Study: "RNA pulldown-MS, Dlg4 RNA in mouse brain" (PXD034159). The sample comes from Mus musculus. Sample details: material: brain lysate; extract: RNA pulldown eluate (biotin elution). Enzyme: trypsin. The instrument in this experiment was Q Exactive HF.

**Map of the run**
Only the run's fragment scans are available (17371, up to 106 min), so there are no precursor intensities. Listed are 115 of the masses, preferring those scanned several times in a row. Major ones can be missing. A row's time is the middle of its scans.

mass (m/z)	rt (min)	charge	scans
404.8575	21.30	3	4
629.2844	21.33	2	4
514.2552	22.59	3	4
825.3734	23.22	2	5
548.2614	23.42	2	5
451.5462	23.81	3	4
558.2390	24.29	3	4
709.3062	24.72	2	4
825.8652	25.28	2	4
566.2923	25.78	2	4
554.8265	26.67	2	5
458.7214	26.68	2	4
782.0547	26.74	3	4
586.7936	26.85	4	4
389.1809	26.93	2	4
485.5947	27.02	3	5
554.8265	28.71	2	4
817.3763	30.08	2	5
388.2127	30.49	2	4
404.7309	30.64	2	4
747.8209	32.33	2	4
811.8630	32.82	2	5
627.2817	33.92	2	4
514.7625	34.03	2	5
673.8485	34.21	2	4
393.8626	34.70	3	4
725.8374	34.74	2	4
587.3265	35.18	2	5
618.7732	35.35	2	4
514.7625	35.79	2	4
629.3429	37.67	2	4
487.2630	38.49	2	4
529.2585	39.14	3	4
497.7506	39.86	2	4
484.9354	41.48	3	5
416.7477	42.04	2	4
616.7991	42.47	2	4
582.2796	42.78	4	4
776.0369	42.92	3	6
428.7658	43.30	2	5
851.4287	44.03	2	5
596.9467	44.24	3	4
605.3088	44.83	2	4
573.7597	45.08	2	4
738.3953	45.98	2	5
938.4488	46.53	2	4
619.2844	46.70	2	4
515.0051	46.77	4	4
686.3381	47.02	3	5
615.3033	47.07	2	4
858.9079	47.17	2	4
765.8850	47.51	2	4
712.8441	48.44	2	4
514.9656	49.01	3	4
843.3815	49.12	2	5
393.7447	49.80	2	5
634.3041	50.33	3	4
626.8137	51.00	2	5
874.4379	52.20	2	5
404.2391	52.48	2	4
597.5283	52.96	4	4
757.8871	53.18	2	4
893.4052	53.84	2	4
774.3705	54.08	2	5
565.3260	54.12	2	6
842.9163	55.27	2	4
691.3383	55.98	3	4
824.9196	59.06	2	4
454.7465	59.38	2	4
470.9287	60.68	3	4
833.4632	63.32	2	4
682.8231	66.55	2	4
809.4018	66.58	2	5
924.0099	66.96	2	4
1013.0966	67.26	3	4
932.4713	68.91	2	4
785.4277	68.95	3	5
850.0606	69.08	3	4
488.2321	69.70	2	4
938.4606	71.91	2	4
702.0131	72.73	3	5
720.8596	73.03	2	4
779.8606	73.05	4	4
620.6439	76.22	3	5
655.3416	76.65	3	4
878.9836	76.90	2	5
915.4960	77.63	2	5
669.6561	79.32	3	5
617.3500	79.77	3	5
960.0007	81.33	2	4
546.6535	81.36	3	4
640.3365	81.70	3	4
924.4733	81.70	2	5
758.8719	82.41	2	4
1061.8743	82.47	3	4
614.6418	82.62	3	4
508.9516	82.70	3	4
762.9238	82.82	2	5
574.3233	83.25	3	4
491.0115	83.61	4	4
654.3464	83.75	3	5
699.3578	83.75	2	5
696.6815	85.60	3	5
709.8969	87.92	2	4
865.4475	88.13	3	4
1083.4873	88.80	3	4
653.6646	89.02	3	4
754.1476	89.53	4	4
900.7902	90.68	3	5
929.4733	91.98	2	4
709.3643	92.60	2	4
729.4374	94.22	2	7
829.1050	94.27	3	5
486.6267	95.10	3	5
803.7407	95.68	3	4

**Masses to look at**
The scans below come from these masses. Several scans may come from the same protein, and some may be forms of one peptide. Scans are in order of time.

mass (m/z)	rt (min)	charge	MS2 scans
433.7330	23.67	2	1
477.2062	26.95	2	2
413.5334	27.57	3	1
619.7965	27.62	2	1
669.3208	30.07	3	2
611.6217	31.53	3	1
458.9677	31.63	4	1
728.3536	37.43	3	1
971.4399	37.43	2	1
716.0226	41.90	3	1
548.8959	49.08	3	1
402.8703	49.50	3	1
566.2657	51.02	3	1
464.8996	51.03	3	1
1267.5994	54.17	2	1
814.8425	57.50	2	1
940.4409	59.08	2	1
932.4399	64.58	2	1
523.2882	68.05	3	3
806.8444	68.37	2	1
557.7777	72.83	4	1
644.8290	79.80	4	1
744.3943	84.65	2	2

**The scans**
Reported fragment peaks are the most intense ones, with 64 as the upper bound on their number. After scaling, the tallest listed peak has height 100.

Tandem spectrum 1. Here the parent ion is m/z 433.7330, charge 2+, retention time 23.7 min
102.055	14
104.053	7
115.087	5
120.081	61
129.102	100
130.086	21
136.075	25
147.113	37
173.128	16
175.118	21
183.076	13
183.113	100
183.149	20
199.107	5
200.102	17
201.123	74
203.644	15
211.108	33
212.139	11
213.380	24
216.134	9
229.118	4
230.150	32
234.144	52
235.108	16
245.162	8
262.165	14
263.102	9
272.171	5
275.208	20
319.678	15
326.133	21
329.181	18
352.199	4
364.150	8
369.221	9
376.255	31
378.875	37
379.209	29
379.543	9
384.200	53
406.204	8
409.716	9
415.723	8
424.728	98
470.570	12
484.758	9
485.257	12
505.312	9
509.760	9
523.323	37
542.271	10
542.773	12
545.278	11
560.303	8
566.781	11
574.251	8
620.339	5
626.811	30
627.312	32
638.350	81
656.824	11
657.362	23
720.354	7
Fragment annotation:
mz,ion
147.113,y1
275.208,y2
376.255,y3
523.323,y4
262.165,y4^2
638.350,y5
319.678,y5^2
229.118,b2
720.354,b6
129.102,y1-H2O
130.086,y1-NH3
505.312,y4-H2O
620.339,y5-H2O
211.108,b2-H2O
326.133,b3-H2O
574.251,b5-H2O
102.055,a1
201.123,a2
424.728,precursor-H2O^2
364.150,int(DFT)
120.081,imm. F
Best hit: EVDFTKK
Match confidence: 0.99
Also possible: n/a

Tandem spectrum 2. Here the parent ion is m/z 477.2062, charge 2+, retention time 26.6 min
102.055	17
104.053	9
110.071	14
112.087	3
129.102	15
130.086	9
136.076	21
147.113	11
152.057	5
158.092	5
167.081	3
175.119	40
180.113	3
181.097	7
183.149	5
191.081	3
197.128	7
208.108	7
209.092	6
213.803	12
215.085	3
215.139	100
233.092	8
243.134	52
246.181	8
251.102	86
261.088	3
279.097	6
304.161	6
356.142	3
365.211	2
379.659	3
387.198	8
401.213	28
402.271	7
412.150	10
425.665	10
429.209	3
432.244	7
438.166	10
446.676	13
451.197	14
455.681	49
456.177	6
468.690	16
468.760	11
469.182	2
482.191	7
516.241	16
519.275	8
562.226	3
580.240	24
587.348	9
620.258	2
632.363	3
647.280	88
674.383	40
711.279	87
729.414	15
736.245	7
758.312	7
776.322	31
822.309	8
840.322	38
Fragment annotation:
mz,ion
175.119,y1
304.161,y2
451.197,y3
580.240,y4
711.279,y5
356.142,y5^2
840.322,y6
243.134,b2
158.092,y1-NH3
387.198,y3-CH4SO
516.241,y4-CH4SO
562.226,y4-H2O
647.280,y5-CH4SO
776.322,y6-CH4SO
822.309,y6-H2O
412.150,y6-NH3^2
215.139,a2
468.690,precursor-NH3^2
102.055,imm. E
104.053,imm. M
112.087,imm. R-NH3
Best hit: LEMEM[Oxidation]ER
Match confidence: 0.99
Also possible: n/a

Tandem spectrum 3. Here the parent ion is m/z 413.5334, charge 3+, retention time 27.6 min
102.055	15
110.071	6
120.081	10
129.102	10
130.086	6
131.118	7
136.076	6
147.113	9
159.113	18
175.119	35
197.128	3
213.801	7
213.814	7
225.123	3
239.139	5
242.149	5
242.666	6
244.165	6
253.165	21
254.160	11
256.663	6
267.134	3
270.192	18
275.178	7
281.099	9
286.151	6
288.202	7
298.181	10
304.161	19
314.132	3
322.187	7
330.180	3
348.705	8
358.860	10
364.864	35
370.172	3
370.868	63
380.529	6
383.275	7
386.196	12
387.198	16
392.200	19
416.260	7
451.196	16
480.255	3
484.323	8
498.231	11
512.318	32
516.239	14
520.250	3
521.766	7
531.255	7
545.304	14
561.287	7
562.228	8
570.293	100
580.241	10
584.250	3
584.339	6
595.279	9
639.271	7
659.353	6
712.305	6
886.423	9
Relative to scan 2, the neutral mass is about 285.18 Da heavier. Recurring here: that scan's y1, y2, y3 and y4.
Fragment annotation:
mz,ion
175.119,y1
304.161,y2
451.196,y3
580.241,y4
270.192,b2
383.275,b3
512.318,b4
256.663,b4^2
659.353,b5
330.180,b5^2
286.151,y2-H2O
387.198,y3-CH4SO
516.239,y4-CH4SO
562.228,y4-H2O
253.165,b2-NH3
484.323,a4
392.200,precursor-CH4SO^3
102.055,imm. E
Best hit: LRLEM[Oxidation]EM[Oxidation]ER
Match confidence: 0.99
Also possible: n/a

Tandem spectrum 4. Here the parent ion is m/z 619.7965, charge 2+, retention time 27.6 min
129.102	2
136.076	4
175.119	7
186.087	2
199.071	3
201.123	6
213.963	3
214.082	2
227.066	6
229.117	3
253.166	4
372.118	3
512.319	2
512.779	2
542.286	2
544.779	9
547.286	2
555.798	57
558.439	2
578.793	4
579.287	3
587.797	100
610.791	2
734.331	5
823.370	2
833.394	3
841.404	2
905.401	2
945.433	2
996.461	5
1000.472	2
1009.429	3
Fragment annotation:
mz,ion
175.119,y1
512.319,b4
905.401,y7-CH4SO
253.166,b2-NH3
1000.472,b8-CH4SO
587.797,precursor-CH4SO^2
610.791,precursor-H2O^2
Best hit: LRLEM[Oxidation]EM[Oxidation]ER
Match confidence: 0.90
Also possible: n/a

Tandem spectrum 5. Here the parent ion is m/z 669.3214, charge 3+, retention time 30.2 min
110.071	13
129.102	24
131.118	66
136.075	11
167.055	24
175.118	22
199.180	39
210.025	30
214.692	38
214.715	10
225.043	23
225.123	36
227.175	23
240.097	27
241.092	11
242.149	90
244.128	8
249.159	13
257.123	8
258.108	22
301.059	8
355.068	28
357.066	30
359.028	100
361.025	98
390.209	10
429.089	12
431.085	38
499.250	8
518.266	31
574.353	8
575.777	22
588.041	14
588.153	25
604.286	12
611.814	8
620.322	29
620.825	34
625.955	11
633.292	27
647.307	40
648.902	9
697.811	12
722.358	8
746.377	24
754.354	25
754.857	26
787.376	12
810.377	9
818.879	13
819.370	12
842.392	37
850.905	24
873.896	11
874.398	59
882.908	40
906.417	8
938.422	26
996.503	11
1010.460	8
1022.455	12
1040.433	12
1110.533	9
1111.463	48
Fragment annotation:
mz,ion
175.118,y1
390.209,y3
518.266,y4
647.307,y5
746.377,y6
1022.455,y8
575.777,y9^2
633.292,y10^2
697.811,y11^2
754.354,y12^2
818.879,y13^2
882.908,y14^2
242.149,b2
499.250,b4
722.358,y12-CH4SO^2
850.905,y14-CH4SO^2
873.896,y14-H2O^2
874.398,y14-NH3^2
938.422,y15-NH3^2
225.123,b2-NH3
754.857,y12^2+i
Best hit: LQQELEDKM[Oxidation]EVEQQSR
Match confidence: 0.99
Also possible: n/a

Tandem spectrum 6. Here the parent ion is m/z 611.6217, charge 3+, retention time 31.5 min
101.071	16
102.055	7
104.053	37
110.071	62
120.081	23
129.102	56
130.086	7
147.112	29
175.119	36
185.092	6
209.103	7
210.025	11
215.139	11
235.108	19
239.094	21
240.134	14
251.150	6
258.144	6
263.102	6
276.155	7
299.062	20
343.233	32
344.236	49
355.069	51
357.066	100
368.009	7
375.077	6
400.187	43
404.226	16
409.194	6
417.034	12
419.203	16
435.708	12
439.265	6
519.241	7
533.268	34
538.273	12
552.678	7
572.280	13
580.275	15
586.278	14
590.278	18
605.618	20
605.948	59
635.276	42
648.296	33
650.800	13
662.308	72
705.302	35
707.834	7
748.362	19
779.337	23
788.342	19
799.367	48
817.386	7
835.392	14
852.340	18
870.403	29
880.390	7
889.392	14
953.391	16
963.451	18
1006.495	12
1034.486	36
Fragment annotation:
mz,ion
175.119,y1
404.226,y3
533.268,y4
662.308,y5
799.367,y6
400.187,y6^2
870.403,y7
435.708,y7^2
707.834,y12^2
419.203,b3
635.276,b5
748.362,b6
835.392,b7
963.451,b8
1034.486,b9
586.278,b10^2
650.800,b11^2
817.386,b7-H2O
409.194,b7-H2O^2
1006.495,a9
605.618,precursor-H2O^3
605.948,precursor-NH3^3
209.103,int(AH)
235.108,int(FD-CO)
263.102,int(FD)
101.071,imm. Q
102.055,imm. E
110.071,imm. H
120.081,imm. F
Best hit: RFDSELSQAHEETQR
Match confidence: 0.99
Also possible: n/a

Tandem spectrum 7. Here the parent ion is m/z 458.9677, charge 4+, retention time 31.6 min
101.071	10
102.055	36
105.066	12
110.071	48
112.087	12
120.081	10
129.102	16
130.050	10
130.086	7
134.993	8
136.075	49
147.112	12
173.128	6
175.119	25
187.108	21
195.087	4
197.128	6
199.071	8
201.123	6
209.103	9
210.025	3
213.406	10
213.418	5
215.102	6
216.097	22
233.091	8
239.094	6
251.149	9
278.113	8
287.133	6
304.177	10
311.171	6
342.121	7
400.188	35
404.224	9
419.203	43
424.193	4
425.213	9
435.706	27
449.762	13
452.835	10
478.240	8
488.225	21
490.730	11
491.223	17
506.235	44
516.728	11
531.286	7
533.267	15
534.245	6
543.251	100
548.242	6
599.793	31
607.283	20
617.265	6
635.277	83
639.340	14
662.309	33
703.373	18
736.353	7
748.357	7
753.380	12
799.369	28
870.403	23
Same neutral mass as scan 6, in a different charge state and at about the same time. Shared peaks include that scan's y1, y3, y4, y5, y6, y6^2, y7 and y7^2.
Fragment annotation:
mz,ion
175.119,y1
404.224,y3
533.267,y4
662.309,y5
799.369,y6
400.188,y6^2
870.403,y7
435.706,y7^2
543.251,y9^2
599.793,y10^2
304.177,b2
419.203,b3
506.235,b4
635.277,b5
748.357,b6
490.730,y8-H2O^2
491.223,y8-NH3^2
534.245,y9-H2O^2
488.225,b4-H2O
617.265,b5-H2O
478.240,a4
607.283,a5
173.128,int(LS-CO)
201.123,int(LS)
209.103,int(AH)
216.097,int(SQ)
287.133,int(SQA)
424.193,int(SQAH)
101.071,imm. Q
102.055,imm. E
110.071,imm. H
112.087,imm. R-NH3
120.081,imm. F
Best hit: RFDSELSQAHEETQR
Match confidence: 0.99
Also possible: n/a

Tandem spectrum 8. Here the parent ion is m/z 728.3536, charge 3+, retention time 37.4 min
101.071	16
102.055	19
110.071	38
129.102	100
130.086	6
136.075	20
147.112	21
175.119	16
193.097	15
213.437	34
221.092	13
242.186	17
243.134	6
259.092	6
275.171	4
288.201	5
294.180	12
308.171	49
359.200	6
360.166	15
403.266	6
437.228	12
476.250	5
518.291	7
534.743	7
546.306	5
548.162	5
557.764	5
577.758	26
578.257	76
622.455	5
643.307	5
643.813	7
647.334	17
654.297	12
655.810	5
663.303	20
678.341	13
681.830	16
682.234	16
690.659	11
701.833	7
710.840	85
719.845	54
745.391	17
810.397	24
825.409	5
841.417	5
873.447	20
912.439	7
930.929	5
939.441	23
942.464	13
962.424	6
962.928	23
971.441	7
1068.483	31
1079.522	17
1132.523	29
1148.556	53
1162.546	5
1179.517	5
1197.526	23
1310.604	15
Fragment annotation:
mz,ion
147.112,y1
275.171,y2
403.266,y3
518.291,y4
647.334,y5
810.397,y6
939.441,y7
1068.483,y8
534.743,y8^2
1197.526,y9
1310.604,y10
655.810,y10^2
971.441,y15^2
690.659,y16^3
242.186,b2
745.391,b6
873.447,b7
437.228,b7^2
129.102,y1-H2O
130.086,y1-NH3
1179.517,y9-H2O
962.928,y15-NH3^2
101.071,imm. Q
102.055,imm. E
136.075,imm. Y
Best hit: LKQM[Oxidation]EVQLEEEYEDKQK
Match confidence: 0.99
Also possible: n/a

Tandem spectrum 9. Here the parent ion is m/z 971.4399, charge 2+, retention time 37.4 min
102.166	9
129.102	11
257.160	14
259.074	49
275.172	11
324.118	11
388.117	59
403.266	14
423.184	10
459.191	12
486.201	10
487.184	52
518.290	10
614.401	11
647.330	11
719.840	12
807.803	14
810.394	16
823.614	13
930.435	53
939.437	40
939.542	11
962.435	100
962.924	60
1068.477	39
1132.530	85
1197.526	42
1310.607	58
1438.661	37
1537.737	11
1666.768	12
Relative to scan 8, this peptide measures about 241.17 Da lighter. The peaks in common include that scan's y3, y4, y5, y6, y7, y8, y9 and y10.
Fragment annotation:
mz,ion
275.172,y2
403.266,y3
518.290,y4
647.330,y5
810.394,y6
939.437,y7
1068.477,y8
1197.526,y9
1310.607,y10
1438.661,y11
719.840,y11^2
1537.737,y12
1666.768,y13
129.102,y1-H2O
257.160,y2-H2O
259.074,b2-NH3
388.117,b3-NH3
486.201,b4-H2O
487.184,b4-NH3
962.435,precursor-H2O^2
962.924,precursor-NH3^2
Best hit: QM[Oxidation]EVQLEEEYEDKQK
Match confidence: 0.99
Also possible: n/a

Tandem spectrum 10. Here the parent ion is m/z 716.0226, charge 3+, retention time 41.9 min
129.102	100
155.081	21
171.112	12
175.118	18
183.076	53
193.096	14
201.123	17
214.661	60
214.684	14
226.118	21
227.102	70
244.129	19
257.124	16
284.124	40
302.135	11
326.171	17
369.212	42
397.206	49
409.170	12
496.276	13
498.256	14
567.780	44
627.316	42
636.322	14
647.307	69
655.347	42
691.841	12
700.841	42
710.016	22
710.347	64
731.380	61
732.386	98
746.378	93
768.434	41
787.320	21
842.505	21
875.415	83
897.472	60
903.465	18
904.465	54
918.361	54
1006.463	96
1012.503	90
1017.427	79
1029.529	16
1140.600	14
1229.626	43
Against scan 5, this peptide measures about 140.10 Da heavier. The peaks in common include scan 5's y1, y5 and y6.
Fragment annotation:
mz,ion
175.118,y1
647.307,y5
746.378,y6
875.415,y7
1006.463,y8
567.780,y9^2
655.347,b5
768.434,b6
897.472,b7
1012.503,b8
1140.600,b9
636.322,b10^2
700.841,b11^2
627.316,b10-H2O^2
691.841,b11-H2O^2
710.016,precursor-H2O^3
710.347,precursor-NH3^3
244.129,int(DK)
257.124,int(QQ)
Best hit: RLQQELEDKMEVEQQSR
Match confidence: 0.99
Also possible: n/a

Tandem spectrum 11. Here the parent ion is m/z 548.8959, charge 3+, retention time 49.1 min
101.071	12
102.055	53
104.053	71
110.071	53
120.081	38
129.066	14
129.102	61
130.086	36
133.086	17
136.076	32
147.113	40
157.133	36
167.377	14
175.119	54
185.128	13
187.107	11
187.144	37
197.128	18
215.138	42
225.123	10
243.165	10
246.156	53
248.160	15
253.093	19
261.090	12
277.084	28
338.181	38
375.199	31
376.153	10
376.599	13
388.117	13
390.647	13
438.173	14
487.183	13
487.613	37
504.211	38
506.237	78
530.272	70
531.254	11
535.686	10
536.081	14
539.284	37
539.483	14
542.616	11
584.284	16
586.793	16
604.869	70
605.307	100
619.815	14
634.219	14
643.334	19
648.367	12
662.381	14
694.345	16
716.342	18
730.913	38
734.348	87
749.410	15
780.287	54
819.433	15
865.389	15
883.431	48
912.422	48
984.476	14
Fragment annotation:
mz,ion
175.119,y1
246.156,y2
375.199,y3
506.237,y4
605.307,y5
734.348,y6
865.389,y7
504.211,b4
780.287,b6
716.342,y6-H2O
388.117,b3-NH3
487.183,b4-NH3
634.219,b5-NH3
101.071,a1
376.153,int(M[Oxidation]EV)
102.055,imm. E
104.053,imm. M
Best hit: QM[Oxidation]EVM[Oxidation]EMEVMEAR
Match confidence: 0.99
Also possible: n/a

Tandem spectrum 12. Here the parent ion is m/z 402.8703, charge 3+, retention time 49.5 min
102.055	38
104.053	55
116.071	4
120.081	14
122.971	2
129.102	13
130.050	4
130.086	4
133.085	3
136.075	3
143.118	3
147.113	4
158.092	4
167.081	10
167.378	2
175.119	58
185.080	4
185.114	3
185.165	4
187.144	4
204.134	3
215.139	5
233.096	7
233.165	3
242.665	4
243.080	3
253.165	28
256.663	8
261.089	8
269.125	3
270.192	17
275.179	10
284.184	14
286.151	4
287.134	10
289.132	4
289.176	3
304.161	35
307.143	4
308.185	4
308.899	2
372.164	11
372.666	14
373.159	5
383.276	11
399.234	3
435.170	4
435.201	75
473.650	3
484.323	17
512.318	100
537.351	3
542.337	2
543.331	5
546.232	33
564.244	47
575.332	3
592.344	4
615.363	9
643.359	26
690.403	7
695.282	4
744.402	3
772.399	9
Compared with scan 3, the neutral mass is about 31.99 Da lighter. Shared peaks include that scan's b2, b3, b4, b4^2, y1 and y2.
Fragment annotation:
mz,ion
175.119,y1
304.161,y2
435.201,y3
564.244,y4
695.282,y5
270.192,b2
383.276,b3
512.318,b4
256.663,b4^2
643.359,b5
772.399,b6
158.092,y1-NH3
286.151,y2-H2O
287.134,y2-NH3
546.232,y4-H2O
253.165,b2-NH3
484.323,a4
615.363,a5
744.402,a6
233.096,int(EM-CO)
243.080,int(EM-H2O)
261.089,int(EM)
399.234,int(RLE)
102.055,imm. E
104.053,imm. M
Best hit: LRLEMEMER
Match confidence: 0.99
Also possible: n/a

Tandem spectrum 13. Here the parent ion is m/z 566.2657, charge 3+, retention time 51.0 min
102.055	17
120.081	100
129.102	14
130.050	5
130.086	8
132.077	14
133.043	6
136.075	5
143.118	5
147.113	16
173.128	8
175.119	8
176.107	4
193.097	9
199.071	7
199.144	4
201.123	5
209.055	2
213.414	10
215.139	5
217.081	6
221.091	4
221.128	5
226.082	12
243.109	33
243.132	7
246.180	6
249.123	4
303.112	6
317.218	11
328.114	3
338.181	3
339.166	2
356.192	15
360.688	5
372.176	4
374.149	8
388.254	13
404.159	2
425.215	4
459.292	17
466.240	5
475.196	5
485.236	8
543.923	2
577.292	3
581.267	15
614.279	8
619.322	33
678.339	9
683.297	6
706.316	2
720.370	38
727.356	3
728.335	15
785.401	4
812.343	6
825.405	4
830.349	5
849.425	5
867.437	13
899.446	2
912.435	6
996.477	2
Fragment annotation:
mz,ion
147.113,y1
246.180,y2
317.218,y3
388.254,y4
459.292,y5
619.322,y6
720.370,y7
360.688,y7^2
867.437,y8
996.477,y9
243.109,b2
356.192,b3
485.236,b4
614.279,b5
830.349,b7
129.102,y1-H2O
130.086,y1-NH3
849.425,y8-H2O
425.215,y8-H2O^2
226.082,b2-NH3
338.181,b3-H2O
339.166,b3-NH3
683.297,b6-H2O
812.343,b7-H2O
199.071,int(ES-H2O)
215.139,int(LE-CO)
217.081,int(ES)
221.128,int(FT-CO)
243.132,int(LE)
249.123,int(FT)
303.112,int(C[Carbamidomethyl]AA)
372.176,int(LEE)
374.149,int(C[Carbamidomethyl]AAA)
404.159,int(TC[Carbamidomethyl]AA)
102.055,imm. E
120.081,imm. F
133.043,imm. C(cam)
Best hit: NQLEESEFTC[Carbamidomethyl]AAAVK
Match confidence: 0.99
Also possible: n/a

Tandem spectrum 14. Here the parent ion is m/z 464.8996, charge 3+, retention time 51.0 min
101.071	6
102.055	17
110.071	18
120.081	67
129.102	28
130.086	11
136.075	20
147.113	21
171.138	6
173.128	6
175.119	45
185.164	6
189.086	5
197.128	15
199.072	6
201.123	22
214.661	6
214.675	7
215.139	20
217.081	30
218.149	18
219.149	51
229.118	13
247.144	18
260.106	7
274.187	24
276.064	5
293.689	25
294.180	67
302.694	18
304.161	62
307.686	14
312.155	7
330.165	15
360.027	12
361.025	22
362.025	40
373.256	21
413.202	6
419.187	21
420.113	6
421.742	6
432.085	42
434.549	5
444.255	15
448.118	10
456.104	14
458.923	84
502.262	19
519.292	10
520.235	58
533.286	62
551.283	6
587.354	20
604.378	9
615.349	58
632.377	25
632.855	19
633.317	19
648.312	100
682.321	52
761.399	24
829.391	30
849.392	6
Fragment annotation:
mz,ion
175.119,y1
304.161,y2
419.187,y3
520.235,y4
633.317,y5
849.392,y7
201.123,b2
330.165,b3
312.155,b3-H2O
173.128,a2
102.055,imm. E
Best hit: ISELTSELTDER
Match confidence: 0.99
Also possible: n/a

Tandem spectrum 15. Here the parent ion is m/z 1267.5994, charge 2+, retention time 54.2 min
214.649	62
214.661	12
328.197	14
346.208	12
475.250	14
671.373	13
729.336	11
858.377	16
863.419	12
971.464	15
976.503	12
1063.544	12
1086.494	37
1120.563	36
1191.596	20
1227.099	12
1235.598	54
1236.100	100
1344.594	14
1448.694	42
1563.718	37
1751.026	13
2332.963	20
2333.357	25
Fragment annotation:
mz,ion
346.208,y3
475.250,y4
863.419,y7
976.503,y8
1063.544,y9
1120.563,y10
1191.596,y11
1448.694,y13
1563.718,y14
729.336,b6
858.377,b7
971.464,b8
1086.494,b9
328.197,y3-H2O
1235.598,precursor-CH4SO^2
1236.100,precursor-CH4SO^2+i
Best hit: VKDQEEELDEQAGSIQM[Oxidation]LEQAK
Match confidence: 0.99
Also possible: n/a

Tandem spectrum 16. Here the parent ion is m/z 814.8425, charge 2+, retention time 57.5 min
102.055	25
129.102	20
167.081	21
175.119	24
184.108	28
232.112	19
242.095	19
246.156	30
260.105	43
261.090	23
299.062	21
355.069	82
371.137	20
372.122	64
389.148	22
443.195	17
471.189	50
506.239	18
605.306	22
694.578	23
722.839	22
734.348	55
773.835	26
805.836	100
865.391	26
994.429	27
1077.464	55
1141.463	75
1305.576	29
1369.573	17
Relative to scan 11, the neutral mass is about 16.00 Da lighter. The peaks in common include scan 11's y1, y2, y4, y5, y6 and y7.
Fragment annotation:
mz,ion
175.119,y1
246.156,y2
506.239,y4
605.306,y5
734.348,y6
865.391,y7
994.429,y8
1141.463,y9
1369.573,y11
260.105,b2
389.148,b3
1077.464,y9-CH4SO
1305.576,y11-CH4SO
242.095,b2-H2O
371.137,b3-H2O
372.122,b3-NH3
471.189,b4-NH3
232.112,a2
805.836,precursor-H2O^2
261.090,int(ME)
102.055,imm. E
Best hit: QMEVM[Oxidation]EMEVMEAR
Match confidence: 0.99
Also possible: n/a

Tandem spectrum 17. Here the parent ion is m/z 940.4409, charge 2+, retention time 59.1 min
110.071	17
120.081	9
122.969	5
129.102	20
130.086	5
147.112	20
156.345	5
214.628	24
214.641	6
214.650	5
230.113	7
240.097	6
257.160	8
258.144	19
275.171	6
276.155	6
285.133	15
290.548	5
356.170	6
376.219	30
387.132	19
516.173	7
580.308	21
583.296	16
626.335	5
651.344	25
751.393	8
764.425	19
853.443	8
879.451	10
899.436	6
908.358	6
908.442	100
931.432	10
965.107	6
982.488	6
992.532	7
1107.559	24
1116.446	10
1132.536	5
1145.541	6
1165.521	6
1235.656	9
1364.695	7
Fragment annotation:
mz,ion
147.112,y1
275.171,y2
376.219,y3
580.308,y5
651.344,y6
764.425,y7
879.451,y8
992.532,y9
1107.559,y10
1235.656,y11
1364.695,y12
240.097,b2
387.132,b3
516.173,b4
1116.446,b9
129.102,y1-H2O
130.086,y1-NH3
257.160,y2-H2O
258.144,y2-NH3
908.442,precursor-CH4SO^2
931.432,precursor-H2O^2
230.113,int(TQ)
120.081,imm. F
Best hit: [Gln->pyro-Glu]-QQM[Oxidation]EEKDLDIAGFTQK
Match confidence: 0.99
Also possible: n/a

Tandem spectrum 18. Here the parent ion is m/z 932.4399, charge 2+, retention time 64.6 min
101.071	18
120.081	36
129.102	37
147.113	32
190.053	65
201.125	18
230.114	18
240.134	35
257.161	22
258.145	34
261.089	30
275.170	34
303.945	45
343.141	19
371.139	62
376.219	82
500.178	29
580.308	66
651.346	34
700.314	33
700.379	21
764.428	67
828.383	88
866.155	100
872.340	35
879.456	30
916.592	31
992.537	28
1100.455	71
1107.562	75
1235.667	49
Compared with scan 17, the neutral mass is about 16.00 Da lighter. The peaks in common include that scan's y3, y5, y6, y7, y8, y9, y10 and y11. Shifted by that mass: scan 17's b3 to 371.139, b4 to 500.178, b9 to 1100.455.
Fragment annotation:
mz,ion
147.113,y1
275.170,y2
376.219,y3
580.308,y5
651.346,y6
764.428,y7
879.456,y8
992.537,y9
1107.562,y10
1235.667,y11
371.139,b3
500.178,b4
872.340,b7
1100.455,b9
129.102,y1-H2O
257.161,y2-H2O
258.145,y2-NH3
343.141,a3
230.114,int(TQ)
261.089,int(ME)
101.071,imm. Q
120.081,imm. F
Best hit: [Gln->pyro-Glu]-QQMEEKDLDIAGFTQK
Match confidence: 0.99
Also possible: n/a

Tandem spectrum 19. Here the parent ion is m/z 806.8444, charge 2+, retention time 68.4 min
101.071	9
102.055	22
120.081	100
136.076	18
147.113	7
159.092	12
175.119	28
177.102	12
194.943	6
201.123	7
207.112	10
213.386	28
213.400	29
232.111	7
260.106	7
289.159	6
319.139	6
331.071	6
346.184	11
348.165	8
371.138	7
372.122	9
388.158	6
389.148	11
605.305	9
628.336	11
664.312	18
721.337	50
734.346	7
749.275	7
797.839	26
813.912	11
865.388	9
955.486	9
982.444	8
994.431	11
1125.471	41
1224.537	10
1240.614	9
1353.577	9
Compared with scan 16, this peptide measures about 16.00 Da lighter. Recurring here: that scan's b2, b3, y1, y5, y6, y7 and y8. Moved by the same mass: that scan's y9 to 1125.471, y11 to 1353.577.
Fragment annotation:
mz,ion
175.119,y1
605.305,y5
734.346,y6
865.388,y7
994.431,y8
1125.471,y9
1224.537,y10
1353.577,y11
260.106,b2
389.148,b3
371.138,b3-H2O
372.122,b3-NH3
101.071,a1
232.111,a2
797.839,precursor-H2O^2
102.055,imm. E
Best hit: QMEVMEMEVMEAR
Match confidence: 0.99
Also possible: n/a

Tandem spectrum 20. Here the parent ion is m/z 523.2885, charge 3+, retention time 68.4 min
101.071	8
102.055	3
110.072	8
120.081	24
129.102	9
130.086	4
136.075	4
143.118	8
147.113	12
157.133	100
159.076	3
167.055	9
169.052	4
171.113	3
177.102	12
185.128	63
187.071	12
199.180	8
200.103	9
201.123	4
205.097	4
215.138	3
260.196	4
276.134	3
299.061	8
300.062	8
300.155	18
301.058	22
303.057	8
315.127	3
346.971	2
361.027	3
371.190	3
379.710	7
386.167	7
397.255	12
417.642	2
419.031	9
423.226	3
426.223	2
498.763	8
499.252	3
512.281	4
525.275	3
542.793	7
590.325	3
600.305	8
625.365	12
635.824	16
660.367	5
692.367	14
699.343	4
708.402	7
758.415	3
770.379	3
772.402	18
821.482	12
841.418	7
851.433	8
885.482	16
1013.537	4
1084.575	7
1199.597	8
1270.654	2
Fragment annotation:
mz,ion
147.113,y1
260.196,y2
397.255,y3
512.281,y4
625.365,y5
772.402,y6
885.482,y7
1013.537,y8
1084.575,y9
542.793,y9^2
1199.597,y10
600.305,y10^2
1270.654,y11
635.824,y11^2
692.367,y12^2
185.128,b2
129.102,y1-H2O
130.086,y1-NH3
708.402,y6-CH4SO
821.482,y7-CH4SO
498.763,y8-NH3^2
660.367,y12-CH4SO^2
157.133,a2
159.076,int(AD-CO)
187.071,int(AD)
200.103,int(AQ)
300.155,int(LAD)
315.127,int(DAQ)
371.190,int(LADA)
386.167,int(ADAQ)
101.071,imm. Q
110.072,imm. H
Best hit: ALLADAQIM[Oxidation]LDHLK
Match confidence: 0.99
Also possible: n/a

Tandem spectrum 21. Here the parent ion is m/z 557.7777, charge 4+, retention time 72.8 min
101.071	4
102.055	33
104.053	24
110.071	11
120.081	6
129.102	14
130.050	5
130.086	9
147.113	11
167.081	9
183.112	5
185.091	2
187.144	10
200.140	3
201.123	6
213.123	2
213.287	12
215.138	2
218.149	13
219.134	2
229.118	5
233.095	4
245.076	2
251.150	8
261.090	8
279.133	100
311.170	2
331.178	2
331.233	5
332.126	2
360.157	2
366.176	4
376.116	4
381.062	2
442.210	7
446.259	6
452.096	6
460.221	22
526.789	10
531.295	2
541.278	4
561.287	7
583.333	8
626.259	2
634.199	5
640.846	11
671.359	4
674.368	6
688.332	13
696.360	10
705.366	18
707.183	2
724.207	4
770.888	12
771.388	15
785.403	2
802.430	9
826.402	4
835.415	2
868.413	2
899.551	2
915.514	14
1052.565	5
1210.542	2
Fragment annotation:
mz,ion
147.113,y1
218.149,y2
331.233,y3
446.259,y4
561.287,y5
674.368,y6
802.430,y7
915.514,y8
1052.565,y9
526.789,y9^2
583.333,y10^2
640.846,y11^2
705.366,y12^2
770.888,y13^2
835.415,y14^2
200.140,b2
331.178,b3
460.221,b4
688.332,b6
129.102,y1-H2O
130.086,y1-NH3
201.123,y2-NH3
785.403,y7-NH3
696.360,y12-H2O^2
826.402,y14-H2O^2
183.112,b2-NH3
442.210,b4-H2O
541.278,b5-H2O
229.118,int(EV)
233.095,int(ME-CO)
245.076,int(ED)
251.150,int(LH)
261.090,int(ME)
332.126,int(AME)
360.157,int(MEV)
366.176,int(DLH)
376.116,int(MED)
101.071,imm. Q
102.055,imm. E
104.053,imm. M
110.071,imm. H
771.388,y13^2+i
Best hit: KAMEVEMEDLHLQIDDIAK
Match confidence: 0.99
Also possible: n/a

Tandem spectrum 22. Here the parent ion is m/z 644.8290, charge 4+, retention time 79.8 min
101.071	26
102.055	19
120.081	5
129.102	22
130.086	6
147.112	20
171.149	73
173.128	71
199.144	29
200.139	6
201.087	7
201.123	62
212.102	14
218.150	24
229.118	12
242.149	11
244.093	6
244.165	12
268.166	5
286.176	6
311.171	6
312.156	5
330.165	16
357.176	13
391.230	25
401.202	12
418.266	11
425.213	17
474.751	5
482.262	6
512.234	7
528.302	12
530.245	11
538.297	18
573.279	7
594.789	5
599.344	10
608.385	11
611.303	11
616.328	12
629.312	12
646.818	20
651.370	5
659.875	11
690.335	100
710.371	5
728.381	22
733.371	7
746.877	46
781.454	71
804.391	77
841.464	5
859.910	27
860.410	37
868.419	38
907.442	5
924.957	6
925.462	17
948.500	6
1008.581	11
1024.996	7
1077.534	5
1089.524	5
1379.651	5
Fragment annotation:
mz,ion
147.112,y1
218.150,y2
418.266,y4
733.371,y7
948.500,y9
474.751,y9^2
1077.534,y10
646.818,y12^2
1379.651,y13
690.335,y13^2
746.877,y14^2
804.391,y15^2
868.419,y16^2
924.957,y17^2
1024.996,y19^2
1089.524,y20^2
199.144,b2
286.176,b3
528.302,b5
599.344,b6
728.381,b7
841.464,b8
129.102,y1-H2O
130.086,y1-NH3
200.139,y2-H2O
201.123,y2-NH3
594.789,y11-NH3^2
859.910,y16-NH3^2
268.166,b3-H2O
710.371,b7-H2O
171.149,a2
201.087,int(EA)
229.118,int(DI)
242.149,int(LQ)
244.093,int(QD)
312.156,int(SLE-H2O)
330.165,int(SLE)
357.176,int(LQD)
401.202,int(SLEA)
101.071,imm. Q
102.055,imm. E
860.410,y16-NH3^2+i
Best hit: VVSLEAELQDISSQESKDEASLAK
Match confidence: 0.99
Also possible: n/a

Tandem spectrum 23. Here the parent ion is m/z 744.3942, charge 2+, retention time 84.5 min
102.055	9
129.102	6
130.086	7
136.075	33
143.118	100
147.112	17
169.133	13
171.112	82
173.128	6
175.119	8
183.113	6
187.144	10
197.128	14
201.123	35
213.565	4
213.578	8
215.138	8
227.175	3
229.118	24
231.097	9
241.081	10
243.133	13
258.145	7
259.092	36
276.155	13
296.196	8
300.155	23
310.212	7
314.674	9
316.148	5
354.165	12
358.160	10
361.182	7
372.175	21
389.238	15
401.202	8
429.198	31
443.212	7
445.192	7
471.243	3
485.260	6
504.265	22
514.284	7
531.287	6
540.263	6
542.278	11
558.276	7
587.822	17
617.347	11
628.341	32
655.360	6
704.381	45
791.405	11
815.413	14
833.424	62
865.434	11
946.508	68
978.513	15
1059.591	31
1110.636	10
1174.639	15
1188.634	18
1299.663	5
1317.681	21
Fragment annotation:
mz,ion
147.112,y1
276.155,y2
389.238,y3
504.265,y4
617.347,y5
704.381,y6
833.424,y7
946.508,y8
1059.591,y9
1188.634,y10
1317.681,y11
171.112,b2
300.155,b3
429.198,b4
542.278,b5
655.360,b6
129.102,y1-H2O
130.086,y1-NH3
258.145,y2-H2O
815.413,y7-H2O
1299.663,y11-H2O
143.118,a2
401.202,a4
514.284,a5
173.128,int(SL-CO)
183.113,int(SL-H2O)
201.123,int(SL)
215.138,int(EL-CO)
227.175,int(LL)
231.097,int(EE-CO)
241.081,int(EE-H2O)
243.133,int(EL)
259.092,int(EE)
316.148,int(SLD)
354.165,int(EEL-H2O)
358.160,int(VEE)
372.175,int(EEL)
445.192,int(ESLD)
471.243,int(VEEL)
485.260,int(EELL)
102.055,imm. E
Best hit: AVEELLESLDLEK
Match confidence: 0.99
Also possible: n/a
Another precursor seems to contribute: DLYANTVLSGGTTM[Oxidation]YPGIADR/3 at m/z 744.36, with y1 175.119, b2 229.118, y3 361.182, y5 531.287, y6 628.341, y7 791.405

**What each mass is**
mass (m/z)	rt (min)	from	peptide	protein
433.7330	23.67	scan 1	EVDFTKK	Myo18a
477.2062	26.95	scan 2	LEMEM[Oxidation]ER	Myo18a
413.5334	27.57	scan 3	LRLEM[Oxidation]EM[Oxidation]ER	Myo18a
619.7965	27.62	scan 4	LRLEM[Oxidation]EM[Oxidation]ER	Myo18a
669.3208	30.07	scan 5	LQQELEDKM[Oxidation]EVEQQSR	Myo18a
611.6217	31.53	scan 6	RFDSELSQAHEETQR	Myo18a
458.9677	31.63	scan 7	RFDSELSQAHEETQR	Myo18a
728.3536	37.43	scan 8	LKQM[Oxidation]EVQLEEEYEDKQK	Myo18a
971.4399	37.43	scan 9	QM[Oxidation]EVQLEEEYEDKQK	Myo18a
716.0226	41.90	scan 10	RLQQELEDKMEVEQQSR	Myo18a
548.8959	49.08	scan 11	QM[Oxidation]EVM[Oxidation]EMEVMEAR	Myo18a
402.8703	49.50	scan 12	LRLEMEMER	Myo18a
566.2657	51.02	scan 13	NQLEESEFTC[Carbamidomethyl]AAAVK	Myo18a
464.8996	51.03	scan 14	ISELTSELTDER	Myo18a
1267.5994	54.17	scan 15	VKDQEEELDEQAGSIQM[Oxidation]LEQAK	Myo18a
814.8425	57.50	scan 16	QMEVM[Oxidation]EMEVMEAR	Myo18a
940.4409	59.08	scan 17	[Gln->pyro-Glu]-QQM[Oxidation]EEKDLDIAGFTQK	Myo18a
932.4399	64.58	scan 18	[Gln->pyro-Glu]-QQMEEKDLDIAGFTQK	Myo18a
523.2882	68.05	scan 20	ALLADAQIM[Oxidation]LDHLK	Myo18a
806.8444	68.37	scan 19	QMEVMEMEVMEAR	Myo18a
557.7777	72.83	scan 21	KAMEVEMEDLHLQIDDIAK	Myo18a
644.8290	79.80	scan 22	VVSLEAELQDISSQESKDEASLAK	Myo18a
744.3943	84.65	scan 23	AVEELLESLDLEK	Myo18a

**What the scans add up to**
- Scans 1, 2, 3, 4, 5, 6, 7, 8, 9, 10, 11, 12, 13, 14, 15, 16, 17, 18, 19, 20, 21, 22 and 23: 17 peptides of Unconventional myosin-XVIIIa (Myo18a, Q9JMH9). These scans cover residues 1144-1156, 1287-1298, 1335-1347, 1377-1400, 1458-1472, 1496-1535, 1547-1577, 1604-1620, 1659-1672, 1686-1700 and 1703-1721 of its 2050 residues.